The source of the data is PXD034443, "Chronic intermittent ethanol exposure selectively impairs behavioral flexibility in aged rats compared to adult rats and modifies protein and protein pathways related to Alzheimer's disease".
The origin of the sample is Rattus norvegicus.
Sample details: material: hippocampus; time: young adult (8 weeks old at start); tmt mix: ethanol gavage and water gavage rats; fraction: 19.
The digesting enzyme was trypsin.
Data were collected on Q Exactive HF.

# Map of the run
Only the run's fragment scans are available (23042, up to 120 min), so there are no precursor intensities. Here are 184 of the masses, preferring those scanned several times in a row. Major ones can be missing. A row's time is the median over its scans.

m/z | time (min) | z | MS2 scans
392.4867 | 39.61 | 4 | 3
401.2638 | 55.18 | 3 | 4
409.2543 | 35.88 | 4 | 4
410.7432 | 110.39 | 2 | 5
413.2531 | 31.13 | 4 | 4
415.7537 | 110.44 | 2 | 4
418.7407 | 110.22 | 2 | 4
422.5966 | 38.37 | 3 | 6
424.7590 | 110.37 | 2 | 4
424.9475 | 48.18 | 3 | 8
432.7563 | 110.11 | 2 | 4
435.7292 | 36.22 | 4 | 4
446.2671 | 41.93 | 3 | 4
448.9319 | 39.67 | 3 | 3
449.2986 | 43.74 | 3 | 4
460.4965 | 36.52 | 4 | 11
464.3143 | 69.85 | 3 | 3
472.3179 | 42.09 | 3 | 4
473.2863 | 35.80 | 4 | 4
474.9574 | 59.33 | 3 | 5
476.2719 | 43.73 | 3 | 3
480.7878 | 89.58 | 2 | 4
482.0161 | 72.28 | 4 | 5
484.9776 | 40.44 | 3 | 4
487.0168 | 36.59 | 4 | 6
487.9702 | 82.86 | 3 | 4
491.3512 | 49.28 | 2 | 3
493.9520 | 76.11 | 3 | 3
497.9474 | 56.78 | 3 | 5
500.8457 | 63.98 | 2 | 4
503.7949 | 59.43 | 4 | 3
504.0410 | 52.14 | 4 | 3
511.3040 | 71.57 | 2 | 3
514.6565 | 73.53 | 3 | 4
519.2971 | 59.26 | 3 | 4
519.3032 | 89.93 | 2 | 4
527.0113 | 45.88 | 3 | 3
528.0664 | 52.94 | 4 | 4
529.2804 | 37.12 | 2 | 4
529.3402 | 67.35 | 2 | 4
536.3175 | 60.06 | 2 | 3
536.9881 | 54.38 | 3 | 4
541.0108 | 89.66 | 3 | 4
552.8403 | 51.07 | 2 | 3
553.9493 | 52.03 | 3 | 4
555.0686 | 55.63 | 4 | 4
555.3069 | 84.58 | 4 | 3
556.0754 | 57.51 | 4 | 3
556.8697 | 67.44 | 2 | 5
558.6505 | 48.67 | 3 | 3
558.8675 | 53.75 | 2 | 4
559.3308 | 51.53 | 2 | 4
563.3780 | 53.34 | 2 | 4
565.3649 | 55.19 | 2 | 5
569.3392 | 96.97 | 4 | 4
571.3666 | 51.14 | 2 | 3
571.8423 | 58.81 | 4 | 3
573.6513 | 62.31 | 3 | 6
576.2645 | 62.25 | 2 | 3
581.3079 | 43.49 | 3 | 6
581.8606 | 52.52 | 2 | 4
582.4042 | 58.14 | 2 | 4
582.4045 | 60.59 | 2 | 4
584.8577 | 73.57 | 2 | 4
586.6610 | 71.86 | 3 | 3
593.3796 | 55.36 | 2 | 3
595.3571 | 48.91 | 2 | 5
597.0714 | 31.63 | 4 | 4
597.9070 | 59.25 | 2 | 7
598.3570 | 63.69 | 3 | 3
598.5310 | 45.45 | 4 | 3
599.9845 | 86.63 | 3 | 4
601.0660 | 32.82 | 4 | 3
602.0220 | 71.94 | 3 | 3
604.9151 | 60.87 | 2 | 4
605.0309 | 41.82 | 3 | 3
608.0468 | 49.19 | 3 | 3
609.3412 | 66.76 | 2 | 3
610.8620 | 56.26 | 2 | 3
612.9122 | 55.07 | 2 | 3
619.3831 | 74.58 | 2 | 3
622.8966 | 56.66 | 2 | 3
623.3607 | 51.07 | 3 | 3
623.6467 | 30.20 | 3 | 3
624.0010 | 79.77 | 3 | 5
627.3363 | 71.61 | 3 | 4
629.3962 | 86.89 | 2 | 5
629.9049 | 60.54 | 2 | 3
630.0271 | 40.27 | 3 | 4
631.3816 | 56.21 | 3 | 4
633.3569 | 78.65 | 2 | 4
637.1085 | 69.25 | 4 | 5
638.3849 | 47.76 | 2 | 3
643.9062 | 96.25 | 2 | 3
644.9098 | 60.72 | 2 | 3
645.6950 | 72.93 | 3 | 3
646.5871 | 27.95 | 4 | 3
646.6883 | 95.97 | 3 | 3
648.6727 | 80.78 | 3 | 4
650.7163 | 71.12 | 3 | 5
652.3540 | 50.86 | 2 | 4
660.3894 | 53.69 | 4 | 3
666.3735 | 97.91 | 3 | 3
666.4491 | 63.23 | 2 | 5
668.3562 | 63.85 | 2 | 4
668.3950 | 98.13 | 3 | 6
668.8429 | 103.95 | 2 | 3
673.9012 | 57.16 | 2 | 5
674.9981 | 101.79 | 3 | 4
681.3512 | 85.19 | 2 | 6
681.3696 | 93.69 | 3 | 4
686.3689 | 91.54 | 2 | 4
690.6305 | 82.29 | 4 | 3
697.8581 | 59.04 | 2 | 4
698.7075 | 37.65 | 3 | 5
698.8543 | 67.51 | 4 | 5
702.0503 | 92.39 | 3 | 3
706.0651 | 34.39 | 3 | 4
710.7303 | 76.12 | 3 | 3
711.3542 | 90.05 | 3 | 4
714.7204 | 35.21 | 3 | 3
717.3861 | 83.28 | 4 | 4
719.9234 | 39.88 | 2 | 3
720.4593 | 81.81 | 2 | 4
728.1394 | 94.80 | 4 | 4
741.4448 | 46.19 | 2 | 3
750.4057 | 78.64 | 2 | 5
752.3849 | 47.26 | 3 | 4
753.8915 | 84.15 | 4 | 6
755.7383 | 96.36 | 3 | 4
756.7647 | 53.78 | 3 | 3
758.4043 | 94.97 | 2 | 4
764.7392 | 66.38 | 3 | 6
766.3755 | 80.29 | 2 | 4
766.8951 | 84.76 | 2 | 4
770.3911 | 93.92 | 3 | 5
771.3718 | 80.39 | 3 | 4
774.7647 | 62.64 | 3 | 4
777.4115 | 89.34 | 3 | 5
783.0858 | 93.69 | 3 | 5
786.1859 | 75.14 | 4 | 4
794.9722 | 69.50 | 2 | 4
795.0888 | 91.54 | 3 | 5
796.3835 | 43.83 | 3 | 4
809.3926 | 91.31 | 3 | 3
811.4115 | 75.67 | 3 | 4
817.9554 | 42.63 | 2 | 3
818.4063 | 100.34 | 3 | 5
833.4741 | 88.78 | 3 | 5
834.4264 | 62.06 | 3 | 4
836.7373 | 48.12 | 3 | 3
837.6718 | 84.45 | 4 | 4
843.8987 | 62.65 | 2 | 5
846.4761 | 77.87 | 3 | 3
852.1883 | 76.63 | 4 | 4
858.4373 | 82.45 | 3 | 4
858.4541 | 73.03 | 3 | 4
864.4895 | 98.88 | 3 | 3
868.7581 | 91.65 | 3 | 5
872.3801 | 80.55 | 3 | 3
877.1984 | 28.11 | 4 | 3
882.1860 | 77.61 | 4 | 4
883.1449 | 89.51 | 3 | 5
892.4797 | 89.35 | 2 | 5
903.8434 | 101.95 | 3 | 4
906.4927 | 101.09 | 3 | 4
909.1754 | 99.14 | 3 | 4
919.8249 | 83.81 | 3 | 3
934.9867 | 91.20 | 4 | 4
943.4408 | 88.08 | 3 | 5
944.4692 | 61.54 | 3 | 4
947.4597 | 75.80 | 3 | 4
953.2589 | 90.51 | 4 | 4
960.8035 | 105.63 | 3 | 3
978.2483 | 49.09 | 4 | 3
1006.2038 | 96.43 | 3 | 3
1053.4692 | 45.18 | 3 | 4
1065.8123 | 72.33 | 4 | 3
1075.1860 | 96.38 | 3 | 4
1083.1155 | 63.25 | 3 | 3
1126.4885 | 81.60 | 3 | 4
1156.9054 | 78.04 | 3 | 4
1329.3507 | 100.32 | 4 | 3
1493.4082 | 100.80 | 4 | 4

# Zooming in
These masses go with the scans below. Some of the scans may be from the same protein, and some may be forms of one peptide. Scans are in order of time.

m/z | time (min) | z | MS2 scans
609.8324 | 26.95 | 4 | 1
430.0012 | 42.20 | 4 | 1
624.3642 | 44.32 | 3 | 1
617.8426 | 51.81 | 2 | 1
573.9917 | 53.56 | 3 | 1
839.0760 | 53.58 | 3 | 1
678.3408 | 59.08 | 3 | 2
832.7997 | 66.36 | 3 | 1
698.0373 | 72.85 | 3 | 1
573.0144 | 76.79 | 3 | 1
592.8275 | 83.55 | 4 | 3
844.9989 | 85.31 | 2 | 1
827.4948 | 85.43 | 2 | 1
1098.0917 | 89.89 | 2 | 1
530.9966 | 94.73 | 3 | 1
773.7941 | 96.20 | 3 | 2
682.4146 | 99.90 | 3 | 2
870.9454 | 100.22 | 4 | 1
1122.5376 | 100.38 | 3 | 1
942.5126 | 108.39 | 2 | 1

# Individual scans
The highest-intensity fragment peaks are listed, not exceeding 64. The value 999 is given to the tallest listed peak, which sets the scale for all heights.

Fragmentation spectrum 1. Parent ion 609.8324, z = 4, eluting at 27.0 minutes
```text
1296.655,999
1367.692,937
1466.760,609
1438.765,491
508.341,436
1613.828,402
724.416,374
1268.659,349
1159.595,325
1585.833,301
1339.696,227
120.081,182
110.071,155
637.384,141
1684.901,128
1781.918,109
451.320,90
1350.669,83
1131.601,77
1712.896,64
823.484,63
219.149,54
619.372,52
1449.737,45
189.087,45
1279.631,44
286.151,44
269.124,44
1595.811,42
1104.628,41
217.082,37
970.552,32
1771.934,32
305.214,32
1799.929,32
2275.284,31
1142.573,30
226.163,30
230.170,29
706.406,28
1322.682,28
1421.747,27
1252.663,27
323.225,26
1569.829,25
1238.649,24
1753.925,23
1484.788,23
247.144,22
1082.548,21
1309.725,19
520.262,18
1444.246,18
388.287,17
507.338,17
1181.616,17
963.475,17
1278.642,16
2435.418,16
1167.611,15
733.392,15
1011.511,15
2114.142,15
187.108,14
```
Leading candidate: ERPHEGTRPVHAVFVSEGK(tmtpro) (confident)
From: Coronin-1A (Coro1a, Q91ZN1)
Peak assignments: {"y1": 451.320, "y1²⁺": 226.163, "y2": 508.341, "y3": 637.384, "y4": 724.416, "y5": 823.484, "y6": 970.552, "b2": 286.151, "b4": 520.262, "b8": 963.475, "b10": 1159.595, "b11": 1296.655, "b12": 1367.692, "b13": 1466.760, "b14": 1613.828, "b15": 1712.896, "b16": 1799.929, "y3-H2O": 619.372, "y4-H2O": 706.406, "b2-NH3": 269.124, "b10-NH3": 1142.573, "b11-H2O": 1278.642, "b11-NH3": 1279.631, "b12-NH3": 1350.669, "b13-NH3": 1449.737, "b14-H2O": 1595.811, "b16-H2O": 1781.918, "a10": 1131.601, "a11": 1268.659, "a12": 1339.696, "a13": 1438.765, "a14": 1585.833, "a15": 1684.901, "a16": 1771.934, "int(VS)": 187.108, "int(SE-CO)": 189.087, "int(SE)": 217.082, "int(VF-CO)": 219.149, "int(VF)": 247.144, "imm. H": 110.071, "imm. F": 120.081, "intact tag": 305.214}

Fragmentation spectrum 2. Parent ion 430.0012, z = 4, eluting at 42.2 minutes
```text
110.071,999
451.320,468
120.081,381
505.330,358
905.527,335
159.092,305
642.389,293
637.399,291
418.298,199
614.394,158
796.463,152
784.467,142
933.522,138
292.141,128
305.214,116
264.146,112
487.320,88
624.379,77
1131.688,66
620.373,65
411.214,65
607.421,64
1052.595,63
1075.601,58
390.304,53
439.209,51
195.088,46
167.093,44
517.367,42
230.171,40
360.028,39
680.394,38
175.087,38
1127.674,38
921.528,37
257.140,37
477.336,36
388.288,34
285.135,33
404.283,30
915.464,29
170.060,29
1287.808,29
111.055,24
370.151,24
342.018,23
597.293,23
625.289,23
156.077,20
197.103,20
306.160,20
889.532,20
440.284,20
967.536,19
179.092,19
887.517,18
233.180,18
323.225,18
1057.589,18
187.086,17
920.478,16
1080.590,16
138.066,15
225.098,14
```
Leading candidate: (tmtpro)-LSHPGHFWK(tmtpro) (confident)
From: Kinase suppressor of ras 1 (Ksr1, A0A8I6AAT0)
Peak assignments: {"y1": 451.320, "y2": 637.399, "y3": 784.467, "y4": 921.528, "y6": 1075.601, "b1": 418.298, "b2": 505.330, "b3": 642.389, "b5": 796.463, "b6": 933.522, "b7": 1080.590, "y2-NH3": 620.373, "b2-H2O": 487.320, "b3-H2O": 624.379, "a1": 390.304, "a2": 477.336, "a3": 614.394, "a6": 905.527, "a7": 1052.595, "int(GH-CO)": 167.093, "int(GH)": 195.088, "int(SH-CO)": 197.103, "int(SH)": 225.098, "int(HF-CO)": 257.140, "int(HF)": 285.135, "int(HPG)": 292.141, "int(PGHF)": 439.209, "int(PGHFW)": 625.289, "imm. H": 110.071, "imm. F": 120.081, "imm. W": 159.092, "intact tag": 305.214}

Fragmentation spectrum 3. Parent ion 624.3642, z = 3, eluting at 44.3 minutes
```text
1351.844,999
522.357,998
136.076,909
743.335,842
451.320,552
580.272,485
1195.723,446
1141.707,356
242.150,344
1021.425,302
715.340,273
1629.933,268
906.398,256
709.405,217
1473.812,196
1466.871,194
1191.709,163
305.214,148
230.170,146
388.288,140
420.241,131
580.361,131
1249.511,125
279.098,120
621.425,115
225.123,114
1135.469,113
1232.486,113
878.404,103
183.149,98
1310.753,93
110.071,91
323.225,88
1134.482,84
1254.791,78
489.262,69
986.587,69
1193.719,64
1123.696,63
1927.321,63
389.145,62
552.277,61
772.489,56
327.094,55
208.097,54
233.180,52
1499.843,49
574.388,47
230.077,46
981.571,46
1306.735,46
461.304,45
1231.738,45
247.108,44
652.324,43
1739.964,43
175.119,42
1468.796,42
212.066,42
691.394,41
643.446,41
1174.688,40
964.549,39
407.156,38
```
Leading candidate: IQYDPIK(tmtpro)EEK(tmtpro) (confident)
From: Vacuolar protein sorting 13 homolog A (Vps13a, A0A8I5ZVN0)
Peak assignments: {"y1": 451.320, "y2": 580.361, "y3": 709.405, "y4": 1141.707, "y5": 1254.791, "y6": 1351.844, "y7": 1466.871, "y8": 1629.933, "b2": 242.150, "y3-H2O": 691.394, "y4-H2O": 1123.696, "b2-NH3": 225.123, "int(QYD)": 407.156, "int(PIK(tmtpro))": 643.446, "int(PIK(tmtpro)E)": 772.489, "imm. Y": 136.076, "intact tag": 305.214}

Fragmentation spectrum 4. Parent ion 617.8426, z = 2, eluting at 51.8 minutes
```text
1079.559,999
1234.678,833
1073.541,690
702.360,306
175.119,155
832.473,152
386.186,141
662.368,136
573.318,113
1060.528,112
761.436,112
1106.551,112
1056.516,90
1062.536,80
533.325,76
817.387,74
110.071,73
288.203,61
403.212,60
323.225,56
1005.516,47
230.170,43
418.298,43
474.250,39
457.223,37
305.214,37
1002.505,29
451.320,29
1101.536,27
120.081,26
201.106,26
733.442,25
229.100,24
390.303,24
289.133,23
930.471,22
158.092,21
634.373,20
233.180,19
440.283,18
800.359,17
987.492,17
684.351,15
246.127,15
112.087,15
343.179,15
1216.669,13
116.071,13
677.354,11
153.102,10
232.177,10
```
Leading candidate: (tmtpro)-IDEVAPMR (confident)
From: Kinase suppressor of ras 1 (Ksr1, A0A8I6AAT0)
Peak assignments: {"y1": 175.119, "y3": 403.212, "y4": 474.250, "y5": 573.318, "y6": 702.360, "y7": 817.387, "b1": 418.298, "b2": 533.325, "b3": 662.368, "b4": 761.436, "b5": 832.473, "y1-NH3": 158.092, "y2-NH3": 289.133, "y3-NH3": 386.186, "y4-NH3": 457.223, "y6-H2O": 684.351, "y7-NH3": 800.359, "a1": 390.303, "a3": 634.373, "a4": 733.442, "parent": 1234.678, "imm. R-NH3": 112.087, "intact tag": 305.214}

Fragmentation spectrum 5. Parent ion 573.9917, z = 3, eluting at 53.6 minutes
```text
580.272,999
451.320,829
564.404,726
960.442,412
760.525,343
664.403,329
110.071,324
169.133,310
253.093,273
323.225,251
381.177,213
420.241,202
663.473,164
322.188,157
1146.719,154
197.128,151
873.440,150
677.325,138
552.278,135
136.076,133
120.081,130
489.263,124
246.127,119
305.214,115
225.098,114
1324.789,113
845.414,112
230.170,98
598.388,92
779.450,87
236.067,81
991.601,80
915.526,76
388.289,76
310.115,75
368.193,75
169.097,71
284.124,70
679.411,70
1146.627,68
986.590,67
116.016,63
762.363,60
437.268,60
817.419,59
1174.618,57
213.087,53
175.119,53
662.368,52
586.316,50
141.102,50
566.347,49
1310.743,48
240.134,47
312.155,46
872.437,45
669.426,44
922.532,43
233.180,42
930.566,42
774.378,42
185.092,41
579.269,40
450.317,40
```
Leading candidate: (tmtpro)-DC(cam)PPADPVIK(tmtpro) (confident)
From: Glutathione S-transferase theta-1 (Gstt1, Q01579)
Peak assignments: {"y1": 451.320, "y2": 564.404, "y3": 663.473, "y4": 760.525, "b1": 420.241, "b2": 580.272, "b3": 677.325, "b4": 774.378, "b5": 845.414, "b6": 960.442, "a2": 552.278, "a5": 817.419, "int(PA-CO)": 141.102, "int(PA)": 169.097, "int(PV-CO)": 169.133, "int(DP-CO)": 185.092, "int(PV)": 197.128, "int(DP)": 213.087, "int(PAD)": 284.124, "int(DPV)": 312.155, "int(PPAD)": 381.177, "intact tag": 305.214}

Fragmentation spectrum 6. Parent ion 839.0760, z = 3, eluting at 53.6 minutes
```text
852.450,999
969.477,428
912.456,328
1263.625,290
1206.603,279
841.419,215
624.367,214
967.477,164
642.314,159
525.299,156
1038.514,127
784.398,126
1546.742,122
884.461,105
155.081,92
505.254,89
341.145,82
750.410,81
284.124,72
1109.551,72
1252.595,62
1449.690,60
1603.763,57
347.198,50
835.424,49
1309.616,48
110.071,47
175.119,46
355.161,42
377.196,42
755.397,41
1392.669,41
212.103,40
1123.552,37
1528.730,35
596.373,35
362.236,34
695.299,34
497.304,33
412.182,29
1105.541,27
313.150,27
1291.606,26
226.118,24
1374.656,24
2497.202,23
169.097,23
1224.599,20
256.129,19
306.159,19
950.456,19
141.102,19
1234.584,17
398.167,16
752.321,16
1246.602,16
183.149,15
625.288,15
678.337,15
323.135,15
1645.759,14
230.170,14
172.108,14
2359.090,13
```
Leading candidate: (tmtpro)-GYVC(cam)GAGPGEGPAADPLHQAMR (confident)
From: Bcl2-like 2 (Bcl2l2, A0ABK0KYJ0)
Peak assignments: {"y1": 175.119, "y2": 306.159, "y3": 377.196, "y4": 505.254, "y5": 642.314, "y6": 755.397, "y7": 852.450, "y8": 967.477, "y9": 1038.514, "y10": 1109.551, "y11": 1206.603, "y12": 1263.625, "y13": 1392.669, "y14": 1449.690, "y15": 1546.742, "y16": 1603.763, "b1": 362.236, "b2": 525.299, "b3": 624.367, "b4": 784.398, "b5": 841.419, "b6": 912.456, "b7": 969.477, "b9": 1123.552, "b10": 1252.595, "b11": 1309.616, "b20²⁺": 1105.541, "y5-NH3": 625.288, "y5-NH3²⁺": 313.150, "y7-NH3": 835.424, "y8-NH3": 950.456, "y12-NH3": 1246.602, "y13-H2O": 1374.656, "y15-H2O": 1528.730, "b10-H2O": 1234.584, "b11-H2O": 1291.606, "b15-H2O": 1645.759, "a2": 497.304, "a3": 596.373, "a6": 884.461, "a10": 1224.599, "int(PA-CO)": 141.102, "int(GP)": 155.081, "int(PA)": 169.097, "int(GPG)": 212.103, "int(AGP)": 226.118, "int(PGE)": 284.124, "int(GPGE)": 341.145, "int(EGPA)": 355.161, "int(PLHQAM)": 678.337, "imm. H": 110.071}

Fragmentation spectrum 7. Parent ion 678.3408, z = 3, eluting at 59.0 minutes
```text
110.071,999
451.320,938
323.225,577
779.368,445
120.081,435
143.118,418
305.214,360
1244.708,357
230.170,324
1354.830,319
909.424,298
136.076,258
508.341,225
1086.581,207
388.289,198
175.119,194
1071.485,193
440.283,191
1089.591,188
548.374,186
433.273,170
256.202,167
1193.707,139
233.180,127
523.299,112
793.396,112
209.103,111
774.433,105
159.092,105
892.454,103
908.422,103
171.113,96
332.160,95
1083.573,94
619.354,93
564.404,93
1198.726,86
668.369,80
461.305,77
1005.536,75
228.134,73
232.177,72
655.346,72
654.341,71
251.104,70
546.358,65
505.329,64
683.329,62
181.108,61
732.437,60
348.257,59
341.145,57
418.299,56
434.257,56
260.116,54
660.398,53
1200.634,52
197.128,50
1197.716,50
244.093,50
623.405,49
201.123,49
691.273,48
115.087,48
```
Leading candidate: (tmtpro)-QLNTTFDPEC(cam)PGPPR (probable)
From: Phosphoinositide phospholipase C (Plcd3, A0ABK0LMR7)
Peak assignments: {"y1": 175.119, "y5": 523.299, "y6": 683.329, "y8": 909.424, "b1": 433.273, "b2": 546.358, "b3": 660.398, "imm. F": 120.081, "intact tag": 305.214}

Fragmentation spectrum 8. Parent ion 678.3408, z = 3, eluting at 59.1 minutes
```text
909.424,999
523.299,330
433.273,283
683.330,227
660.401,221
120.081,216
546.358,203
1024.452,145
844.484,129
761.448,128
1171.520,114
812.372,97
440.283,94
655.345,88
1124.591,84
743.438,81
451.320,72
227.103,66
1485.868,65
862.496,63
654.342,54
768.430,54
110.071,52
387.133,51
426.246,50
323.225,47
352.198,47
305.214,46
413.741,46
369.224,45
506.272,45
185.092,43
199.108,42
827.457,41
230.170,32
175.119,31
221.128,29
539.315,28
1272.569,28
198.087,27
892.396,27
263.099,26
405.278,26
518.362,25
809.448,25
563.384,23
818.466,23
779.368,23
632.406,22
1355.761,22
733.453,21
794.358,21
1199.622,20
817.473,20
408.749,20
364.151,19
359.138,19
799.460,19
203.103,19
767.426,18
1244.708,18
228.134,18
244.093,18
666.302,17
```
The same precursor as scan 7 and at about the same time. The peaks in common include that scan's b1, b2, b3, y1, y5, y6 and y8.
Leading candidate: (tmtpro)-QLNTTFDPEC(cam)PGPPR (confident)
From: Phosphoinositide phospholipase C (Plcd3, A0ABK0LMR7)
Peak assignments: {"y1": 175.119, "y3": 369.224, "y4": 426.246, "y5": 523.299, "y6": 683.330, "y7": 812.372, "y8": 909.424, "y9": 1024.452, "y10": 1171.520, "y11": 1272.569, "b1": 433.273, "b2": 546.358, "b3": 660.401, "b4": 761.448, "b5": 862.496, "b7": 1124.591, "y3-NH3": 352.198, "y5-NH3": 506.272, "y6-NH3": 666.302, "y7-H2O": 794.358, "y8-NH3": 892.396, "b4-H2O": 743.438, "b5-H2O": 844.484, "a1": 405.278, "a2": 518.362, "a3": 632.406, "a4": 733.453, "int(TT-H2O)": 185.092, "int(PE-CO)": 199.108, "int(TT)": 203.103, "int(PE)": 227.103, "int(LN)": 228.134, "int(TFD)": 364.151, "int(PEC(cam))": 387.133, "imm. F": 120.081, "intact tag": 305.214}

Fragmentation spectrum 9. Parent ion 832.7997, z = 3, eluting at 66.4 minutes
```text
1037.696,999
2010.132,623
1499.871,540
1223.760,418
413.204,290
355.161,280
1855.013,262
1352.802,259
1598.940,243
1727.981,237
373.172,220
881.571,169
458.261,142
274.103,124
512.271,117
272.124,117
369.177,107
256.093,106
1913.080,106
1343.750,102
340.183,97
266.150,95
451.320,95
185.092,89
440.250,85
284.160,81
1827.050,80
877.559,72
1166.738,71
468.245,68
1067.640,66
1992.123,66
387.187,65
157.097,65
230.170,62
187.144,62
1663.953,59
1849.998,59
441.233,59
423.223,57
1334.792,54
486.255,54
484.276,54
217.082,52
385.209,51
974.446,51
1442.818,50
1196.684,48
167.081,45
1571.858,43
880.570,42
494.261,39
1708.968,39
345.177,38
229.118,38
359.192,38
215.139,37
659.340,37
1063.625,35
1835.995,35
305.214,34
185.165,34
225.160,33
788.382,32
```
Leading candidate: VGDTIPSVEVFEGEPGK(tmtpro)K(tmtpro) (confident)
From: Peroxiredoxin-5, mitochondrial (Prdx5, Q9R063)
Peak assignments: {"y1": 451.320, "y4": 1037.696, "y5": 1166.738, "y6": 1223.760, "y7": 1352.802, "y8": 1499.871, "y9": 1598.940, "y10": 1727.981, "y11": 1827.050, "b2": 157.097, "b3": 272.124, "b4": 373.172, "b5": 486.255, "y7-H2O": 1334.792, "b4-H2O": 355.161, "b5-H2O": 468.245, "a4": 345.177, "a5": 458.261, "int(PS-H2O)": 167.081, "int(PS)": 185.092, "int(TI-CO)": 187.144, "int(TI)": 215.139, "int(DT)": 217.082, "int(VE)": 229.118, "int(GDT-H2O)": 256.093, "int(PSV-H2O)": 266.150, "int(GDT)": 274.103, "int(PSV)": 284.160, "int(GDTI)": 387.187, "int(PSVE)": 413.204, "int(PSVEV)": 512.271, "int(PSVEVF)": 659.340, "intact tag": 305.214}

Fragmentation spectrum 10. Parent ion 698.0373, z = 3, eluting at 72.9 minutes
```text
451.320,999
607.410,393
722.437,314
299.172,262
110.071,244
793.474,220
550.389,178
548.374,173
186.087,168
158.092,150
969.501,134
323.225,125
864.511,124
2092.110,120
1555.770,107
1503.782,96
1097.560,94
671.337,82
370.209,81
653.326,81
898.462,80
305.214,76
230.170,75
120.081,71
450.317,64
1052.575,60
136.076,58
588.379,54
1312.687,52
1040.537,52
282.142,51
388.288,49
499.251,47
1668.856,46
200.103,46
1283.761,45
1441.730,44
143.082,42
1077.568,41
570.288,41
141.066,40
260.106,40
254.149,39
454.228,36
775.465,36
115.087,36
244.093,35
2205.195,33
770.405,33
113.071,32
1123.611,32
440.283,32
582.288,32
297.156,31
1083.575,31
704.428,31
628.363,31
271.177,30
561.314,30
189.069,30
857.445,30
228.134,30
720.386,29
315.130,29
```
Leading candidate: NALAEATVQAAGMAADGVK(tmtpro) (confident)
From: Vacuolar protein sorting 13 homolog A (Vps13a, A0A8I5ZVN0)
Peak assignments: {"y1": 451.320, "y2": 550.389, "y3": 607.410, "y4": 722.437, "y5": 793.474, "y6": 864.511, "y8": 1052.575, "y9": 1123.611, "b2": 186.087, "b3": 299.172, "b4": 370.209, "b5": 499.251, "b6": 570.288, "b7": 671.337, "b8": 770.405, "b9": 898.462, "b10": 969.501, "b11": 1040.537, "b12": 1097.560, "y4-H2O": 704.428, "y5-H2O": 775.465, "b3-NH3": 282.142, "b7-H2O": 653.326, "a2": 158.092, "a3": 271.177, "parent": 2092.110, "int(AA-CO)": 115.087, "int(AA)": 143.082, "int(GM)": 189.069, "int(QA)": 200.103, "int(VQ)": 228.134, "int(ADG)": 244.093, "int(AGM)": 260.106, "int(AADG)": 315.130, "intact tag": 305.214}

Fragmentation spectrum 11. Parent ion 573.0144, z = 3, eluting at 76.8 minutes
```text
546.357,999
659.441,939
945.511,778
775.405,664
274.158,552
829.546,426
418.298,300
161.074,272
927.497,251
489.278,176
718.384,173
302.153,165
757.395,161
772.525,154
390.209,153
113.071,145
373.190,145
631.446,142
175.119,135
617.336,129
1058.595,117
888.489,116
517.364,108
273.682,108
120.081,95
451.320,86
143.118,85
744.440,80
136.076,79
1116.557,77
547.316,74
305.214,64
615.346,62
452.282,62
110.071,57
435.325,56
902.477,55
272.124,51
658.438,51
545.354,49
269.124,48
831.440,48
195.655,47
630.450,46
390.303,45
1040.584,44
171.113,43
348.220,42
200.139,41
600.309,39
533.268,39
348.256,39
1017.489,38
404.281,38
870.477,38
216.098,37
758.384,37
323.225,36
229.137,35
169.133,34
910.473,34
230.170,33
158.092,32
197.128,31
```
Leading candidate: (tmtpro)-IQIIGLGTQVSQR (confident)
From: Vacuolar protein sorting 13 homolog C (Vps13c, A0A8I5ZMR7)
Peak assignments: {"y1": 175.119, "y3": 390.209, "y4": 489.278, "y5": 617.336, "y6": 718.384, "y7": 775.405, "y8": 888.489, "y9": 945.511, "y10": 1058.595, "b1": 418.298, "b2": 546.357, "b3": 659.441, "b4": 772.525, "b5": 829.546, "y1-NH3": 158.092, "y5-NH3": 600.309, "y7-H2O": 757.395, "y7-NH3": 758.384, "y8-H2O": 870.477, "y9-H2O": 927.497, "y10-H2O": 1040.584, "a1": 390.303, "a3": 631.446, "int(IG-CO)": 143.118, "int(IG)": 171.113, "int(SQ)": 216.098, "intact tag": 305.214}

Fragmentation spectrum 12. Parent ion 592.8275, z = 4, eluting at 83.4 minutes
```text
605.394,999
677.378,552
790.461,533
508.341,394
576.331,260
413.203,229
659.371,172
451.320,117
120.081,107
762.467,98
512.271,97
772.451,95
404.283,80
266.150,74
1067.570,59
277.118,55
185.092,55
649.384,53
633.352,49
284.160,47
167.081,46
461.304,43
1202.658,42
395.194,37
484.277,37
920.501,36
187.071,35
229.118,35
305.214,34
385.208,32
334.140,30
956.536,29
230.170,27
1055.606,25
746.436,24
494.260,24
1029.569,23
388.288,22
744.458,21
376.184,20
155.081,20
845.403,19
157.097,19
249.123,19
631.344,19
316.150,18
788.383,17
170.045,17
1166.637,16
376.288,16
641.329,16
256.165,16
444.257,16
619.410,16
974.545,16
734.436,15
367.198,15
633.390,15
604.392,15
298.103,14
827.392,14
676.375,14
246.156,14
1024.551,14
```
Leading candidate: (tmtpro)-VGDTIPSVEVFEGEPGK(tmtpro) (confident)
From: Peroxiredoxin-5, mitochondrial (Prdx5, Q9R063)
Peak assignments: {"y1": 451.320, "y2": 508.341, "y3": 605.394, "y4": 734.436, "y6": 920.501, "y7": 1067.570, "y8": 1166.637, "b1": 404.283, "b2": 461.304, "b3": 576.331, "b4": 677.378, "b5": 790.461, "b7": 974.545, "b9": 1202.658, "b4-H2O": 659.371, "b5-H2O": 772.451, "b7-H2O": 956.536, "b8-H2O": 1055.606, "a1": 376.288, "a4": 649.384, "a5": 762.467, "int(PG)": 155.081, "int(PS-CO)": 157.097, "int(PS-H2O)": 167.081, "int(PS)": 185.092, "int(EG)": 187.071, "int(VE)": 229.118, "int(FE-CO)": 249.123, "int(PSV-H2O)": 266.150, "int(FE)": 277.118, "int(PSV)": 284.160, "int(SVE)": 316.150, "int(FEG)": 334.140, "int(EVF)": 376.184, "int(PSVE)": 413.203, "int(PSVEV)": 512.271, "imm. F": 120.081, "intact tag": 305.214}

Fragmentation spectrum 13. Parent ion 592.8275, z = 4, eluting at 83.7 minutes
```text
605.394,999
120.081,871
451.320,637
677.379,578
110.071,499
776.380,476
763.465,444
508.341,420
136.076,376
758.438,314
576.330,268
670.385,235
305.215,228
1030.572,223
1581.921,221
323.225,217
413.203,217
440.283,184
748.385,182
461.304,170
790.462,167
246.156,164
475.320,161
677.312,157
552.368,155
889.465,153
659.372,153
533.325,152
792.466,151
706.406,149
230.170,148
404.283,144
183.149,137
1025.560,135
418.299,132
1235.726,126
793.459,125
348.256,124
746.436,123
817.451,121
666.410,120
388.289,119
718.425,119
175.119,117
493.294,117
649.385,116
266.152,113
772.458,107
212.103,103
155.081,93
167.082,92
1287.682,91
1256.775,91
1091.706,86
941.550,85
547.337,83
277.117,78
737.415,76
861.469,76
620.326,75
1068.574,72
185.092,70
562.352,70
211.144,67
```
Same precursor as scan 12 and at about the same time. The peaks in common include scan 12's b1, b2, b3, b4, b5, y1, y2 and y3.
Leading candidate: (tmtpro)-VGDTIPSVEVFEGEPGK(tmtpro) (confident)
From: Peroxiredoxin-5, mitochondrial (Prdx5, Q9R063)
Peak assignments: {"y1": 451.320, "y2": 508.341, "y3": 605.394, "b1": 404.283, "b2": 461.304, "b3": 576.330, "b4": 677.379, "b5": 790.462, "b4-H2O": 659.372, "b5-H2O": 772.458, "a4": 649.385, "int(PSVE)": 413.203, "imm. F": 120.081, "intact tag": 305.215}

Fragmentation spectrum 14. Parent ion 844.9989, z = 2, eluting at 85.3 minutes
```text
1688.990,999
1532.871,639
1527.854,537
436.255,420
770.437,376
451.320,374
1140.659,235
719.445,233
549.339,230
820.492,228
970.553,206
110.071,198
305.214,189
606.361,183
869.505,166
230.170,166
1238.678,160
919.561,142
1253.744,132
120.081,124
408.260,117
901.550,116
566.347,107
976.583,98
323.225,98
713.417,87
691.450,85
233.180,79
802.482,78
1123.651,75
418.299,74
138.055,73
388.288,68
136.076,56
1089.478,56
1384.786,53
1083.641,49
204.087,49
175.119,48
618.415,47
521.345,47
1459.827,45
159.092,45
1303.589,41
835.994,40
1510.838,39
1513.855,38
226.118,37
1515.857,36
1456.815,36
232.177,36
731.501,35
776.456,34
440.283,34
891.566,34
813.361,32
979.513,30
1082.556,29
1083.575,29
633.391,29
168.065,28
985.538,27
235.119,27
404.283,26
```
Leading candidate: (tmtpro)-MIGLTVGFDK(tmtpro) (confident)
From: Vacuolar protein sorting 13 homolog A (Vps13a, A0A8I5ZVN0)
Peak assignments: {"y1": 451.320, "y2": 566.347, "y3": 713.417, "y4": 770.437, "y5": 869.505, "y6": 970.553, "y7": 1083.641, "y8": 1140.659, "y9": 1253.744, "b1": 436.255, "b2": 549.339, "b3": 606.361, "b4": 719.445, "b5": 820.492, "b6": 919.561, "b7": 976.583, "b8": 1123.651, "b9": 1238.678, "b5-H2O": 802.482, "b6-H2O": 901.550, "a1": 408.260, "a2": 521.345, "a4": 691.450, "a6": 891.566, "parent-H2O²⁺": 835.994, "parent": 1688.990, "imm. F": 120.081, "intact tag": 305.214}

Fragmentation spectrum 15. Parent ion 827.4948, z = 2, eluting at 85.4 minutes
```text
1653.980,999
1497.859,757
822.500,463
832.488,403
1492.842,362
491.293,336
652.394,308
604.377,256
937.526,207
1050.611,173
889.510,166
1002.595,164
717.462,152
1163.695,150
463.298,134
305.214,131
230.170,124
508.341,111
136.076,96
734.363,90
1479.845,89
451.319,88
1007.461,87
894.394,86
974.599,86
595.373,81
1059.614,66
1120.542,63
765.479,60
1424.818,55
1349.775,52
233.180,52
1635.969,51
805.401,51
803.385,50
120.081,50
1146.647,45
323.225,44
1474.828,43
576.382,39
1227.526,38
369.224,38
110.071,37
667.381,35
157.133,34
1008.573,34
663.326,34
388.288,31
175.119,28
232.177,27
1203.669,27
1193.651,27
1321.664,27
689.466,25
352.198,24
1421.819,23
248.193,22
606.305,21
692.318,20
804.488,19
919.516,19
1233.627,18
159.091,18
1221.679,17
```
Leading candidate: (tmtpro)-WLLDGIGSGK(tmtpro) (confident)
From: Palmdelphin (Palmd, Q4KM62)
Peak assignments: {"y1": 451.319, "y2": 508.341, "y3": 595.373, "y4": 652.394, "y5": 765.479, "y6": 822.500, "y7": 937.526, "y8": 1050.611, "y9": 1163.695, "b1": 491.293, "b2": 604.377, "b3": 717.462, "b4": 832.488, "b5": 889.510, "b6": 1002.595, "b7": 1059.614, "b8": 1146.647, "b9": 1203.669, "y6-H2O": 804.488, "y7-H2O": 919.516, "a1": 463.298, "a2": 576.382, "a3": 689.466, "a6": 974.599, "parent": 1653.980, "imm. W": 159.091, "intact tag": 305.214}
Likely interfering peptide: (tmtpro)-DGEGAC(cam)YTSLISDIC(cam)YPPR [z=3] - y1 175.119, y3 369.224, b3 606.305, b4 663.326, y5 692.318, b5 734.363, y6 805.401, b6 894.394, y8 1007.461, y9 1120.542, y10 1233.627

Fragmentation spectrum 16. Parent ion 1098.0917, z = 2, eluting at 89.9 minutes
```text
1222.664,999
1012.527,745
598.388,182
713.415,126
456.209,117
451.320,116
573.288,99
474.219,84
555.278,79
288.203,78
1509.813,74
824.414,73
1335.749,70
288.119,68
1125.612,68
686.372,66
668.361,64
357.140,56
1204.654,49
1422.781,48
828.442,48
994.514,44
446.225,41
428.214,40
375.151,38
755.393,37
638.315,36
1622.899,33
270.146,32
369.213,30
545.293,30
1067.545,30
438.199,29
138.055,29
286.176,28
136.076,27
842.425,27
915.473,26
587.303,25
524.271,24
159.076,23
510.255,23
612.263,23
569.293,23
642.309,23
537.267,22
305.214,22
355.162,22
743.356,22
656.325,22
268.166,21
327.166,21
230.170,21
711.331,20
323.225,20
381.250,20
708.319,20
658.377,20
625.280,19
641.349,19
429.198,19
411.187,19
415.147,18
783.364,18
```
Leading candidate: TGESVVLSSIPLPSDDFK(tmtpro) (confident)
From: Palmdelphin (Palmd, Q4KM62)
Peak assignments: {"y1": 451.320, "y2": 598.388, "y3": 713.415, "y4": 828.442, "y5": 915.473, "y6": 1012.527, "y7": 1125.612, "y8": 1222.664, "y9": 1335.749, "y10": 1422.781, "y11": 1509.813, "y12": 1622.899, "b2": 159.076, "b3": 288.119, "b4": 375.151, "b5": 474.219, "b6": 573.288, "b7": 686.372, "y6-H2O": 994.514, "y8-H2O": 1204.654, "b4-H2O": 357.140, "b5-H2O": 456.209, "b6-H2O": 555.278, "b7-H2O": 668.361, "b8-H2O": 755.393, "b9-H2O": 842.425, "a5": 446.225, "a6": 545.293, "a7": 658.377, "int(SVV-H2O)": 268.166, "int(SVV)": 286.176, "int(PSDD)": 415.147, "int(PLPSD)": 510.255, "int(PLPSDD)": 625.280, "intact tag": 305.214}

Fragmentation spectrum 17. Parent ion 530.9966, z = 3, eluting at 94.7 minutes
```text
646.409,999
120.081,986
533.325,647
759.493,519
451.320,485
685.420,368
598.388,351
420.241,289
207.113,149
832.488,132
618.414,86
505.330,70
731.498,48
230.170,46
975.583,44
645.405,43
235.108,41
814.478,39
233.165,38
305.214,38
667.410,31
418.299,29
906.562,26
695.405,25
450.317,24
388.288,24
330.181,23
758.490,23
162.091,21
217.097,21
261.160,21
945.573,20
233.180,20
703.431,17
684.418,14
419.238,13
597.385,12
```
Leading candidate: (tmtpro)-DIILFSFK(tmtpro) (confident)
From: Vacuolar protein sorting 13 homolog C (Vps13c, A0A8I5ZMR7)
Peak assignments: {"y1": 451.320, "y2": 598.388, "y3": 685.420, "y4": 832.488, "y5": 945.573, "b1": 420.241, "b2": 533.325, "b3": 646.409, "b4": 759.493, "b5": 906.562, "y3-H2O": 667.410, "y4-H2O": 814.478, "b6-H2O": 975.583, "a2": 505.330, "a3": 618.414, "a4": 731.498, "int(FS-CO)": 207.113, "int(FS-H2O)": 217.097, "int(LF-CO)": 233.165, "int(FS)": 235.108, "int(LF)": 261.160, "imm. F": 120.081, "intact tag": 305.214}

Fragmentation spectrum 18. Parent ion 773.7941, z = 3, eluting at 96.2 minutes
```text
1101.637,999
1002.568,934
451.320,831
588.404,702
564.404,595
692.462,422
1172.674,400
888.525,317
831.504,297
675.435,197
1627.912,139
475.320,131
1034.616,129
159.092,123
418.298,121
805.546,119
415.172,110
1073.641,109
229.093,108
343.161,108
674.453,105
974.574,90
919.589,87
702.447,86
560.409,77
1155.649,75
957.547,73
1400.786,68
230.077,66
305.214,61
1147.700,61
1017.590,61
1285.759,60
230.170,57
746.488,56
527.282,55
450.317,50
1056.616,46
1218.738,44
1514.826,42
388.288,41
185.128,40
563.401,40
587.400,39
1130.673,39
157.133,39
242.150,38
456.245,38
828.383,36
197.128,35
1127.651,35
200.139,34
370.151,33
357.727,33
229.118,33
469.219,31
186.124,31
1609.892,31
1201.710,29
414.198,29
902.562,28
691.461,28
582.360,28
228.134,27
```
Leading candidate: (tmtpro)-LGIWGGNVALDNLQIK(tmtpro) (confident)
From: Vacuolar protein sorting 13 homolog C (Vps13c, A0A8I5ZMR7)
Peak assignments: {"y1": 451.320, "y2": 564.404, "y3": 692.462, "y4": 805.546, "y5": 919.589, "y6": 1034.616, "y7": 1147.700, "y8": 1218.738, "b1": 418.298, "b2": 475.320, "b3": 588.404, "b5": 831.504, "b6": 888.525, "b7": 1002.568, "b8": 1101.637, "b9": 1172.674, "b10": 1285.759, "b11": 1400.786, "b12": 1514.826, "b13": 1627.912, "y3-H2O": 674.453, "y3-NH3": 675.435, "y5-NH3": 902.562, "y6-NH3": 1017.590, "y7-NH3": 1130.673, "y8-NH3": 1201.710, "b9-NH3": 1155.649, "b13-H2O": 1609.892, "a3": 560.409, "a7": 974.574, "a8": 1073.641, "int(AL-CO)": 157.133, "int(AL)": 185.128, "int(NL-CO)": 200.139, "int(NL)": 228.134, "int(GGN)": 229.093, "int(LD)": 229.118, "int(DN)": 230.077, "int(LQ)": 242.150, "int(LDN)": 343.161, "int(ALDN)": 414.198, "int(WGGN)": 415.172, "int(LDNL)": 456.245, "imm. W": 159.092, "intact tag": 305.214}

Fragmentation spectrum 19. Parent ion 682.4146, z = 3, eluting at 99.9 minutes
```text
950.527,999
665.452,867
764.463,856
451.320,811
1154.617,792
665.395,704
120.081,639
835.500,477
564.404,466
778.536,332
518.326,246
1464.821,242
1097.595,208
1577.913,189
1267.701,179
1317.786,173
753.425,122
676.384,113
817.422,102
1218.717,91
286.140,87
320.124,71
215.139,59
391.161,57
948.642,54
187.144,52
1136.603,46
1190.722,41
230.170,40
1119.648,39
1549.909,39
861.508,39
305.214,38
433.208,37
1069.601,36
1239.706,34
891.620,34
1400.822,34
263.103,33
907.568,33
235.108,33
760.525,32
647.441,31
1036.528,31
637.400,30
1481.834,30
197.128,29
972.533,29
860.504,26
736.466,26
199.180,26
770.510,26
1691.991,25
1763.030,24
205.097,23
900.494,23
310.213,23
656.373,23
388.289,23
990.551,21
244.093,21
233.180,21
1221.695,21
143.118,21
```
Leading candidate: (tmtpro)-NVFVADFGLITIK(tmtpro) (confident)
From: Vacuolar protein sorting 13 homolog A (Vps13a, A0A8I5ZVN0)
Peak assignments: {"y1": 451.320, "y2": 564.404, "y3": 665.452, "y4": 778.536, "y5": 891.620, "y6": 948.642, "b2": 518.326, "b3": 665.395, "b4": 764.463, "b5": 835.500, "b6": 950.527, "b7": 1097.595, "b8": 1154.617, "b9": 1267.701, "b11": 1481.834, "y3-H2O": 647.441, "y4-H2O": 760.525, "b8-H2O": 1136.603, "a3": 637.400, "a4": 736.466, "a7": 1069.601, "a9": 1239.706, "int(IT-CO)": 187.144, "int(IT-H2O)": 197.128, "int(FG)": 205.097, "int(IT)": 215.139, "int(DF-CO)": 235.108, "int(DF)": 263.103, "int(VAD)": 286.140, "int(DFG)": 320.124, "int(ADFG)": 391.161, "int(FVAD)": 433.208, "imm. F": 120.081, "intact tag": 305.214}

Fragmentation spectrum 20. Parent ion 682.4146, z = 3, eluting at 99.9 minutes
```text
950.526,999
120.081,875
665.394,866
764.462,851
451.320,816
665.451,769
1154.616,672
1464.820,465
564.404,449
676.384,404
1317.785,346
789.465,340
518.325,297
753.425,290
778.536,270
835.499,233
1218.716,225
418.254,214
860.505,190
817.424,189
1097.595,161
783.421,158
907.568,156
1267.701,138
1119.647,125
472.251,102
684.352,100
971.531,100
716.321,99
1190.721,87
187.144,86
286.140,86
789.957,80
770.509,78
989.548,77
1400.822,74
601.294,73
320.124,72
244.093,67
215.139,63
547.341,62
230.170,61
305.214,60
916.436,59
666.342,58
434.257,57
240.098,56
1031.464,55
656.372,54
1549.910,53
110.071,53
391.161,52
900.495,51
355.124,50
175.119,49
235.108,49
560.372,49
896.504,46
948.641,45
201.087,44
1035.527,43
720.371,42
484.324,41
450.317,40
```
Same precursor as scan 19 and at about the same time. Shared peaks include scan 19's b7, b8, b9, y1, y2, y3, y4 and y6.
Leading candidate: (tmtpro)-NVFVADFGLITIK(tmtpro) (confident)
From: Vacuolar protein sorting 13 homolog A (Vps13a, A0A8I5ZVN0)
Peak assignments: {"y1": 451.320, "y2": 564.404, "y3": 665.451, "y4": 778.536, "y6": 948.641, "b2": 518.325, "b3": 665.394, "b4": 764.462, "b5": 835.499, "b6": 950.526, "b7": 1097.595, "b8": 1154.616, "b9": 1267.701, "int(IT-CO)": 187.144, "int(IT)": 215.139, "int(VAD)": 286.140, "int(DFG)": 320.124, "int(ADFG)": 391.161, "imm. F": 120.081, "intact tag": 305.214}

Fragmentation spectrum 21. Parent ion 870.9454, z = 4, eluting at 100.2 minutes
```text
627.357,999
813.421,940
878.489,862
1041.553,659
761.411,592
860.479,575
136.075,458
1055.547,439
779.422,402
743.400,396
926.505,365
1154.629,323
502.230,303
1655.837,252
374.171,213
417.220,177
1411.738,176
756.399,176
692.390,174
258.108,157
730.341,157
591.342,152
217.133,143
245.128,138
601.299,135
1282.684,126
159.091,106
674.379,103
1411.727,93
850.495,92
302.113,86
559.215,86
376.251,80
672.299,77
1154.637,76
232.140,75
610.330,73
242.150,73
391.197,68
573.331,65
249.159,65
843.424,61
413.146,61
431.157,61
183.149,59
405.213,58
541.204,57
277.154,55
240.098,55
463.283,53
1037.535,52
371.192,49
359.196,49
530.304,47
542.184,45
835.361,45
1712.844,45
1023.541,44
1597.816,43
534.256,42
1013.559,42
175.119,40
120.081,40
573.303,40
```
Leading candidate: (tmtpro)-ASQTSVYLQEWDIPFEQVELGEPIGQGR (confident)
From: Kinase suppressor of ras 1 (Ksr1, A0A8I6AAT0)
Peak assignments: {"y1": 175.119, "y2": 232.140, "y4": 417.220, "y5": 530.304, "y6": 627.357, "y7": 756.399, "y8": 813.421, "y9": 926.505, "y10": 1055.547, "y13": 1411.727, "y15": 1655.837, "b1": 376.251, "b2": 463.283, "b3": 591.342, "b4": 692.390, "b5": 779.422, "b6": 878.489, "b7": 1041.553, "b8": 1154.637, "b9": 1282.684, "b10": 1411.738, "b11": 1597.816, "b12": 1712.844, "y6-NH3": 610.330, "y10-H2O": 1037.535, "b3-H2O": 573.331, "b4-H2O": 674.379, "b5-H2O": 761.411, "b6-H2O": 860.479, "b7-H2O": 1023.541, "a6": 850.495, "a7": 1013.559, "int(PF-CO)": 217.133, "int(QE-H2O)": 240.098, "int(LQ)": 242.150, "int(PF)": 245.128, "int(YL-CO)": 249.159, "int(QE)": 258.108, "int(YL)": 277.154, "int(WD)": 302.113, "int(LQE)": 371.192, "int(PFE)": 374.171, "int(YLQ)": 405.213, "int(EWD-H2O)": 413.146, "int(EWD)": 431.157, "int(PFEQ)": 502.230, "int(YLQE)": 534.256, "int(QEWD)": 559.215, "int(PFEQV)": 601.299, "int(PFEQVE)": 730.341, "imm. F": 120.081, "imm. Y": 136.075, "imm. W": 159.091}

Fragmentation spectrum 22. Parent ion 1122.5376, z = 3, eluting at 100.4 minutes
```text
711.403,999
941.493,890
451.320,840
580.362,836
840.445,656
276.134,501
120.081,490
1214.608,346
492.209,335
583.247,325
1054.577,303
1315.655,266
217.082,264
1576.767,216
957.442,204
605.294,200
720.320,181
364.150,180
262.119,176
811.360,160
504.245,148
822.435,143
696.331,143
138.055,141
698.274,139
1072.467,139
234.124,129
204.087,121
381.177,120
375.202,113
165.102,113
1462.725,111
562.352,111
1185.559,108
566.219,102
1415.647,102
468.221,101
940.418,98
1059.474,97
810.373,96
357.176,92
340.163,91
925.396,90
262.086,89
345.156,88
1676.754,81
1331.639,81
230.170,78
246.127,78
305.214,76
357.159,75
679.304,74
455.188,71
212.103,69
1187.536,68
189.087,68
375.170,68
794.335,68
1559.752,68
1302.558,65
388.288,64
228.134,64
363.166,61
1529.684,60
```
Leading candidate: SEFQIDPNQQDINFINFTC(cam)LTEMEK(tmtpro) (confident)
From: Vacuolar protein sorting 13 homolog A (Vps13a, A0A8I5ZVN0)
Peak assignments: {"y1": 451.320, "y2": 580.362, "y3": 711.403, "y4": 840.445, "y5": 941.493, "y6": 1054.577, "y7": 1214.608, "y8": 1315.655, "y9": 1462.725, "y10": 1576.767, "b2": 217.082, "b3": 364.150, "b4": 492.209, "b5": 605.294, "b6": 720.320, "b9": 1059.474, "b10": 1187.536, "b11": 1302.558, "b12": 1415.647, "b13": 1529.684, "b14": 1676.754, "y2-H2O": 562.352, "y4-H2O": 822.435, "y10-NH3": 1559.752, "a2": 189.087, "int(PN)": 212.103, "int(IN)": 228.134, "int(NF-CO)": 234.124, "int(TC(cam))": 262.086, "int(NF)": 262.119, "int(FQ)": 276.134, "int(PNQ)": 340.163, "int(NFT-H2O)": 345.156, "int(TC(cam)L-H2O)": 357.159, "int(QID)": 357.176, "int(NFT)": 363.166, "int(TC(cam)L)": 375.170, "int(INF)": 375.202, "int(DPNQ)": 455.188, "int(PNQQ)": 468.221, "int(FQID)": 504.245, "int(PNQQD)": 583.247, "int(PNQQDI)": 696.331, "imm. F": 120.081, "intact tag": 305.214}

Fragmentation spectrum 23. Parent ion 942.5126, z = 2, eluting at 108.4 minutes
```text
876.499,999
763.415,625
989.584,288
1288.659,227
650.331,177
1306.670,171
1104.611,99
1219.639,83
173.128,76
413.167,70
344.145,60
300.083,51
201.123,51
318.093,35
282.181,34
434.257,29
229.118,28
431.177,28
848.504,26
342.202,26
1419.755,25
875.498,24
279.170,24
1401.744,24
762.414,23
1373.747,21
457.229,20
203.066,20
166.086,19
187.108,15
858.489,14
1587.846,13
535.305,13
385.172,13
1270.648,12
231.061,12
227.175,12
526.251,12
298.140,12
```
Leading candidate: (tmtpro)-ETDLLLDDSLVSLF (confident)
From: Peroxiredoxin-5, mitochondrial (Prdx5, Q9R063)
Peak assignments: {"y1": 166.086, "y2": 279.170, "b1": 434.257, "b2": 535.305, "b3": 650.331, "b4": 763.415, "b5": 876.499, "b6": 989.584, "b7": 1104.611, "b8": 1219.639, "b9": 1306.670, "b10": 1419.755, "b5-H2O": 858.489, "b9-H2O": 1288.659, "b10-H2O": 1401.744, "b12-H2O": 1587.846, "a5": 848.504, "int(SL-CO)": 173.128, "int(VS)": 187.108, "int(SL)": 201.123, "int(DS)": 203.066, "int(LL)": 227.175, "int(DL)": 229.118, "int(DD)": 231.061, "int(DDS-H2O)": 300.083, "int(DDS)": 318.093, "int(DLL)": 342.202, "int(LDD)": 344.145, "int(LDDS)": 431.177, "int(LLDD)": 457.229}

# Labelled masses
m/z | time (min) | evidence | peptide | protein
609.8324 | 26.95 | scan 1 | ERPHEGTRPVHAVFVSEGK(tmtpro) | Coro1a
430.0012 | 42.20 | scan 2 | (tmtpro)-LSHPGHFWK(tmtpro) | Ksr1
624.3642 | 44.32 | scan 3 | IQYDPIK(tmtpro)EEK(tmtpro) | Vps13a
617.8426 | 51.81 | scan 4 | (tmtpro)-IDEVAPMR | Ksr1
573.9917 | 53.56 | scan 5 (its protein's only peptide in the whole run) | (tmtpro)-DC(cam)PPADPVIK(tmtpro) | Gstt1 (rests on one peptide)
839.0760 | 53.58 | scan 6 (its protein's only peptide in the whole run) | (tmtpro)-GYVC(cam)GAGPGEGPAADPLHQAMR | Bcl2l2 (rests on one peptide)
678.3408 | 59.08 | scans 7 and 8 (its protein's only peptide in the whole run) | (tmtpro)-QLNTTFDPEC(cam)PGPPR | Plcd3 (rests on one peptide)
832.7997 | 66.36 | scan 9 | VGDTIPSVEVFEGEPGK(tmtpro)K(tmtpro) | Prdx5
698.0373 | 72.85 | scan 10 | NALAEATVQAAGMAADGVK(tmtpro) | Vps13a
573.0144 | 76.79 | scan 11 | (tmtpro)-IQIIGLGTQVSQR | Vps13c
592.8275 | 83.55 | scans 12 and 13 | (tmtpro)-VGDTIPSVEVFEGEPGK(tmtpro) | Prdx5
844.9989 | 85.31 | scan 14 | (tmtpro)-MIGLTVGFDK(tmtpro) | Vps13a
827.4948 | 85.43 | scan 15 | (tmtpro)-WLLDGIGSGK(tmtpro) | Palmd
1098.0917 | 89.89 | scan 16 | TGESVVLSSIPLPSDDFK(tmtpro) | Palmd
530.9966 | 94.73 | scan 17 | (tmtpro)-DIILFSFK(tmtpro) | Vps13c
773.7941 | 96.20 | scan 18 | (tmtpro)-LGIWGGNVALDNLQIK(tmtpro) | Vps13c
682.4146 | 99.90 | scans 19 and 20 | (tmtpro)-NVFVADFGLITIK(tmtpro) | Vps13a
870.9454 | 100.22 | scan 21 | (tmtpro)-ASQTSVYLQEWDIPFEQVELGEPIGQGR | Ksr1
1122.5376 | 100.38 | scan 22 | SEFQIDPNQQDINFINFTC(cam)LTEMEK(tmtpro) | Vps13a
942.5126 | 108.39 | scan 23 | (tmtpro)-ETDLLLDDSLVSLF | Prdx5

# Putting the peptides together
- Scans 2, 4 and 21: 3 peptides of Kinase suppressor of ras 1 (Ksr1, A0A8I6AAT0). These scans cover residues 308-315, 561-588 and 852-860 of its 915 residues.
- Scans 3, 10, 14, 19, 20 and 22: 5 peptides of Vacuolar protein sorting 13 homolog A (Vps13a, A0A8I5ZVN0). These scans cover residues 96-105, 1176-1194, 1224-1236, 1466-1475 and 2160-2184 of its 3456 residues.
- Scans 9, 12, 13 and 23: 3 peptides of Peroxiredoxin-5, mitochondrial (Prdx5, Q9R063). These scans cover residues 57-74 and 159-172 of its 213 residues.
- Scans 11, 17 and 18: 3 peptides of Vacuolar protein sorting 13 homolog C (Vps13c, A0A8I5ZMR7). These scans cover residues 29-44, 531-543 and 2771-2778 of its 3718 residues.
- Scans 15 and 16: 2 peptides of Palmdelphin (Palmd, Q4KM62). These scans cover residues 50-59 and 185-202 of its 551 residues.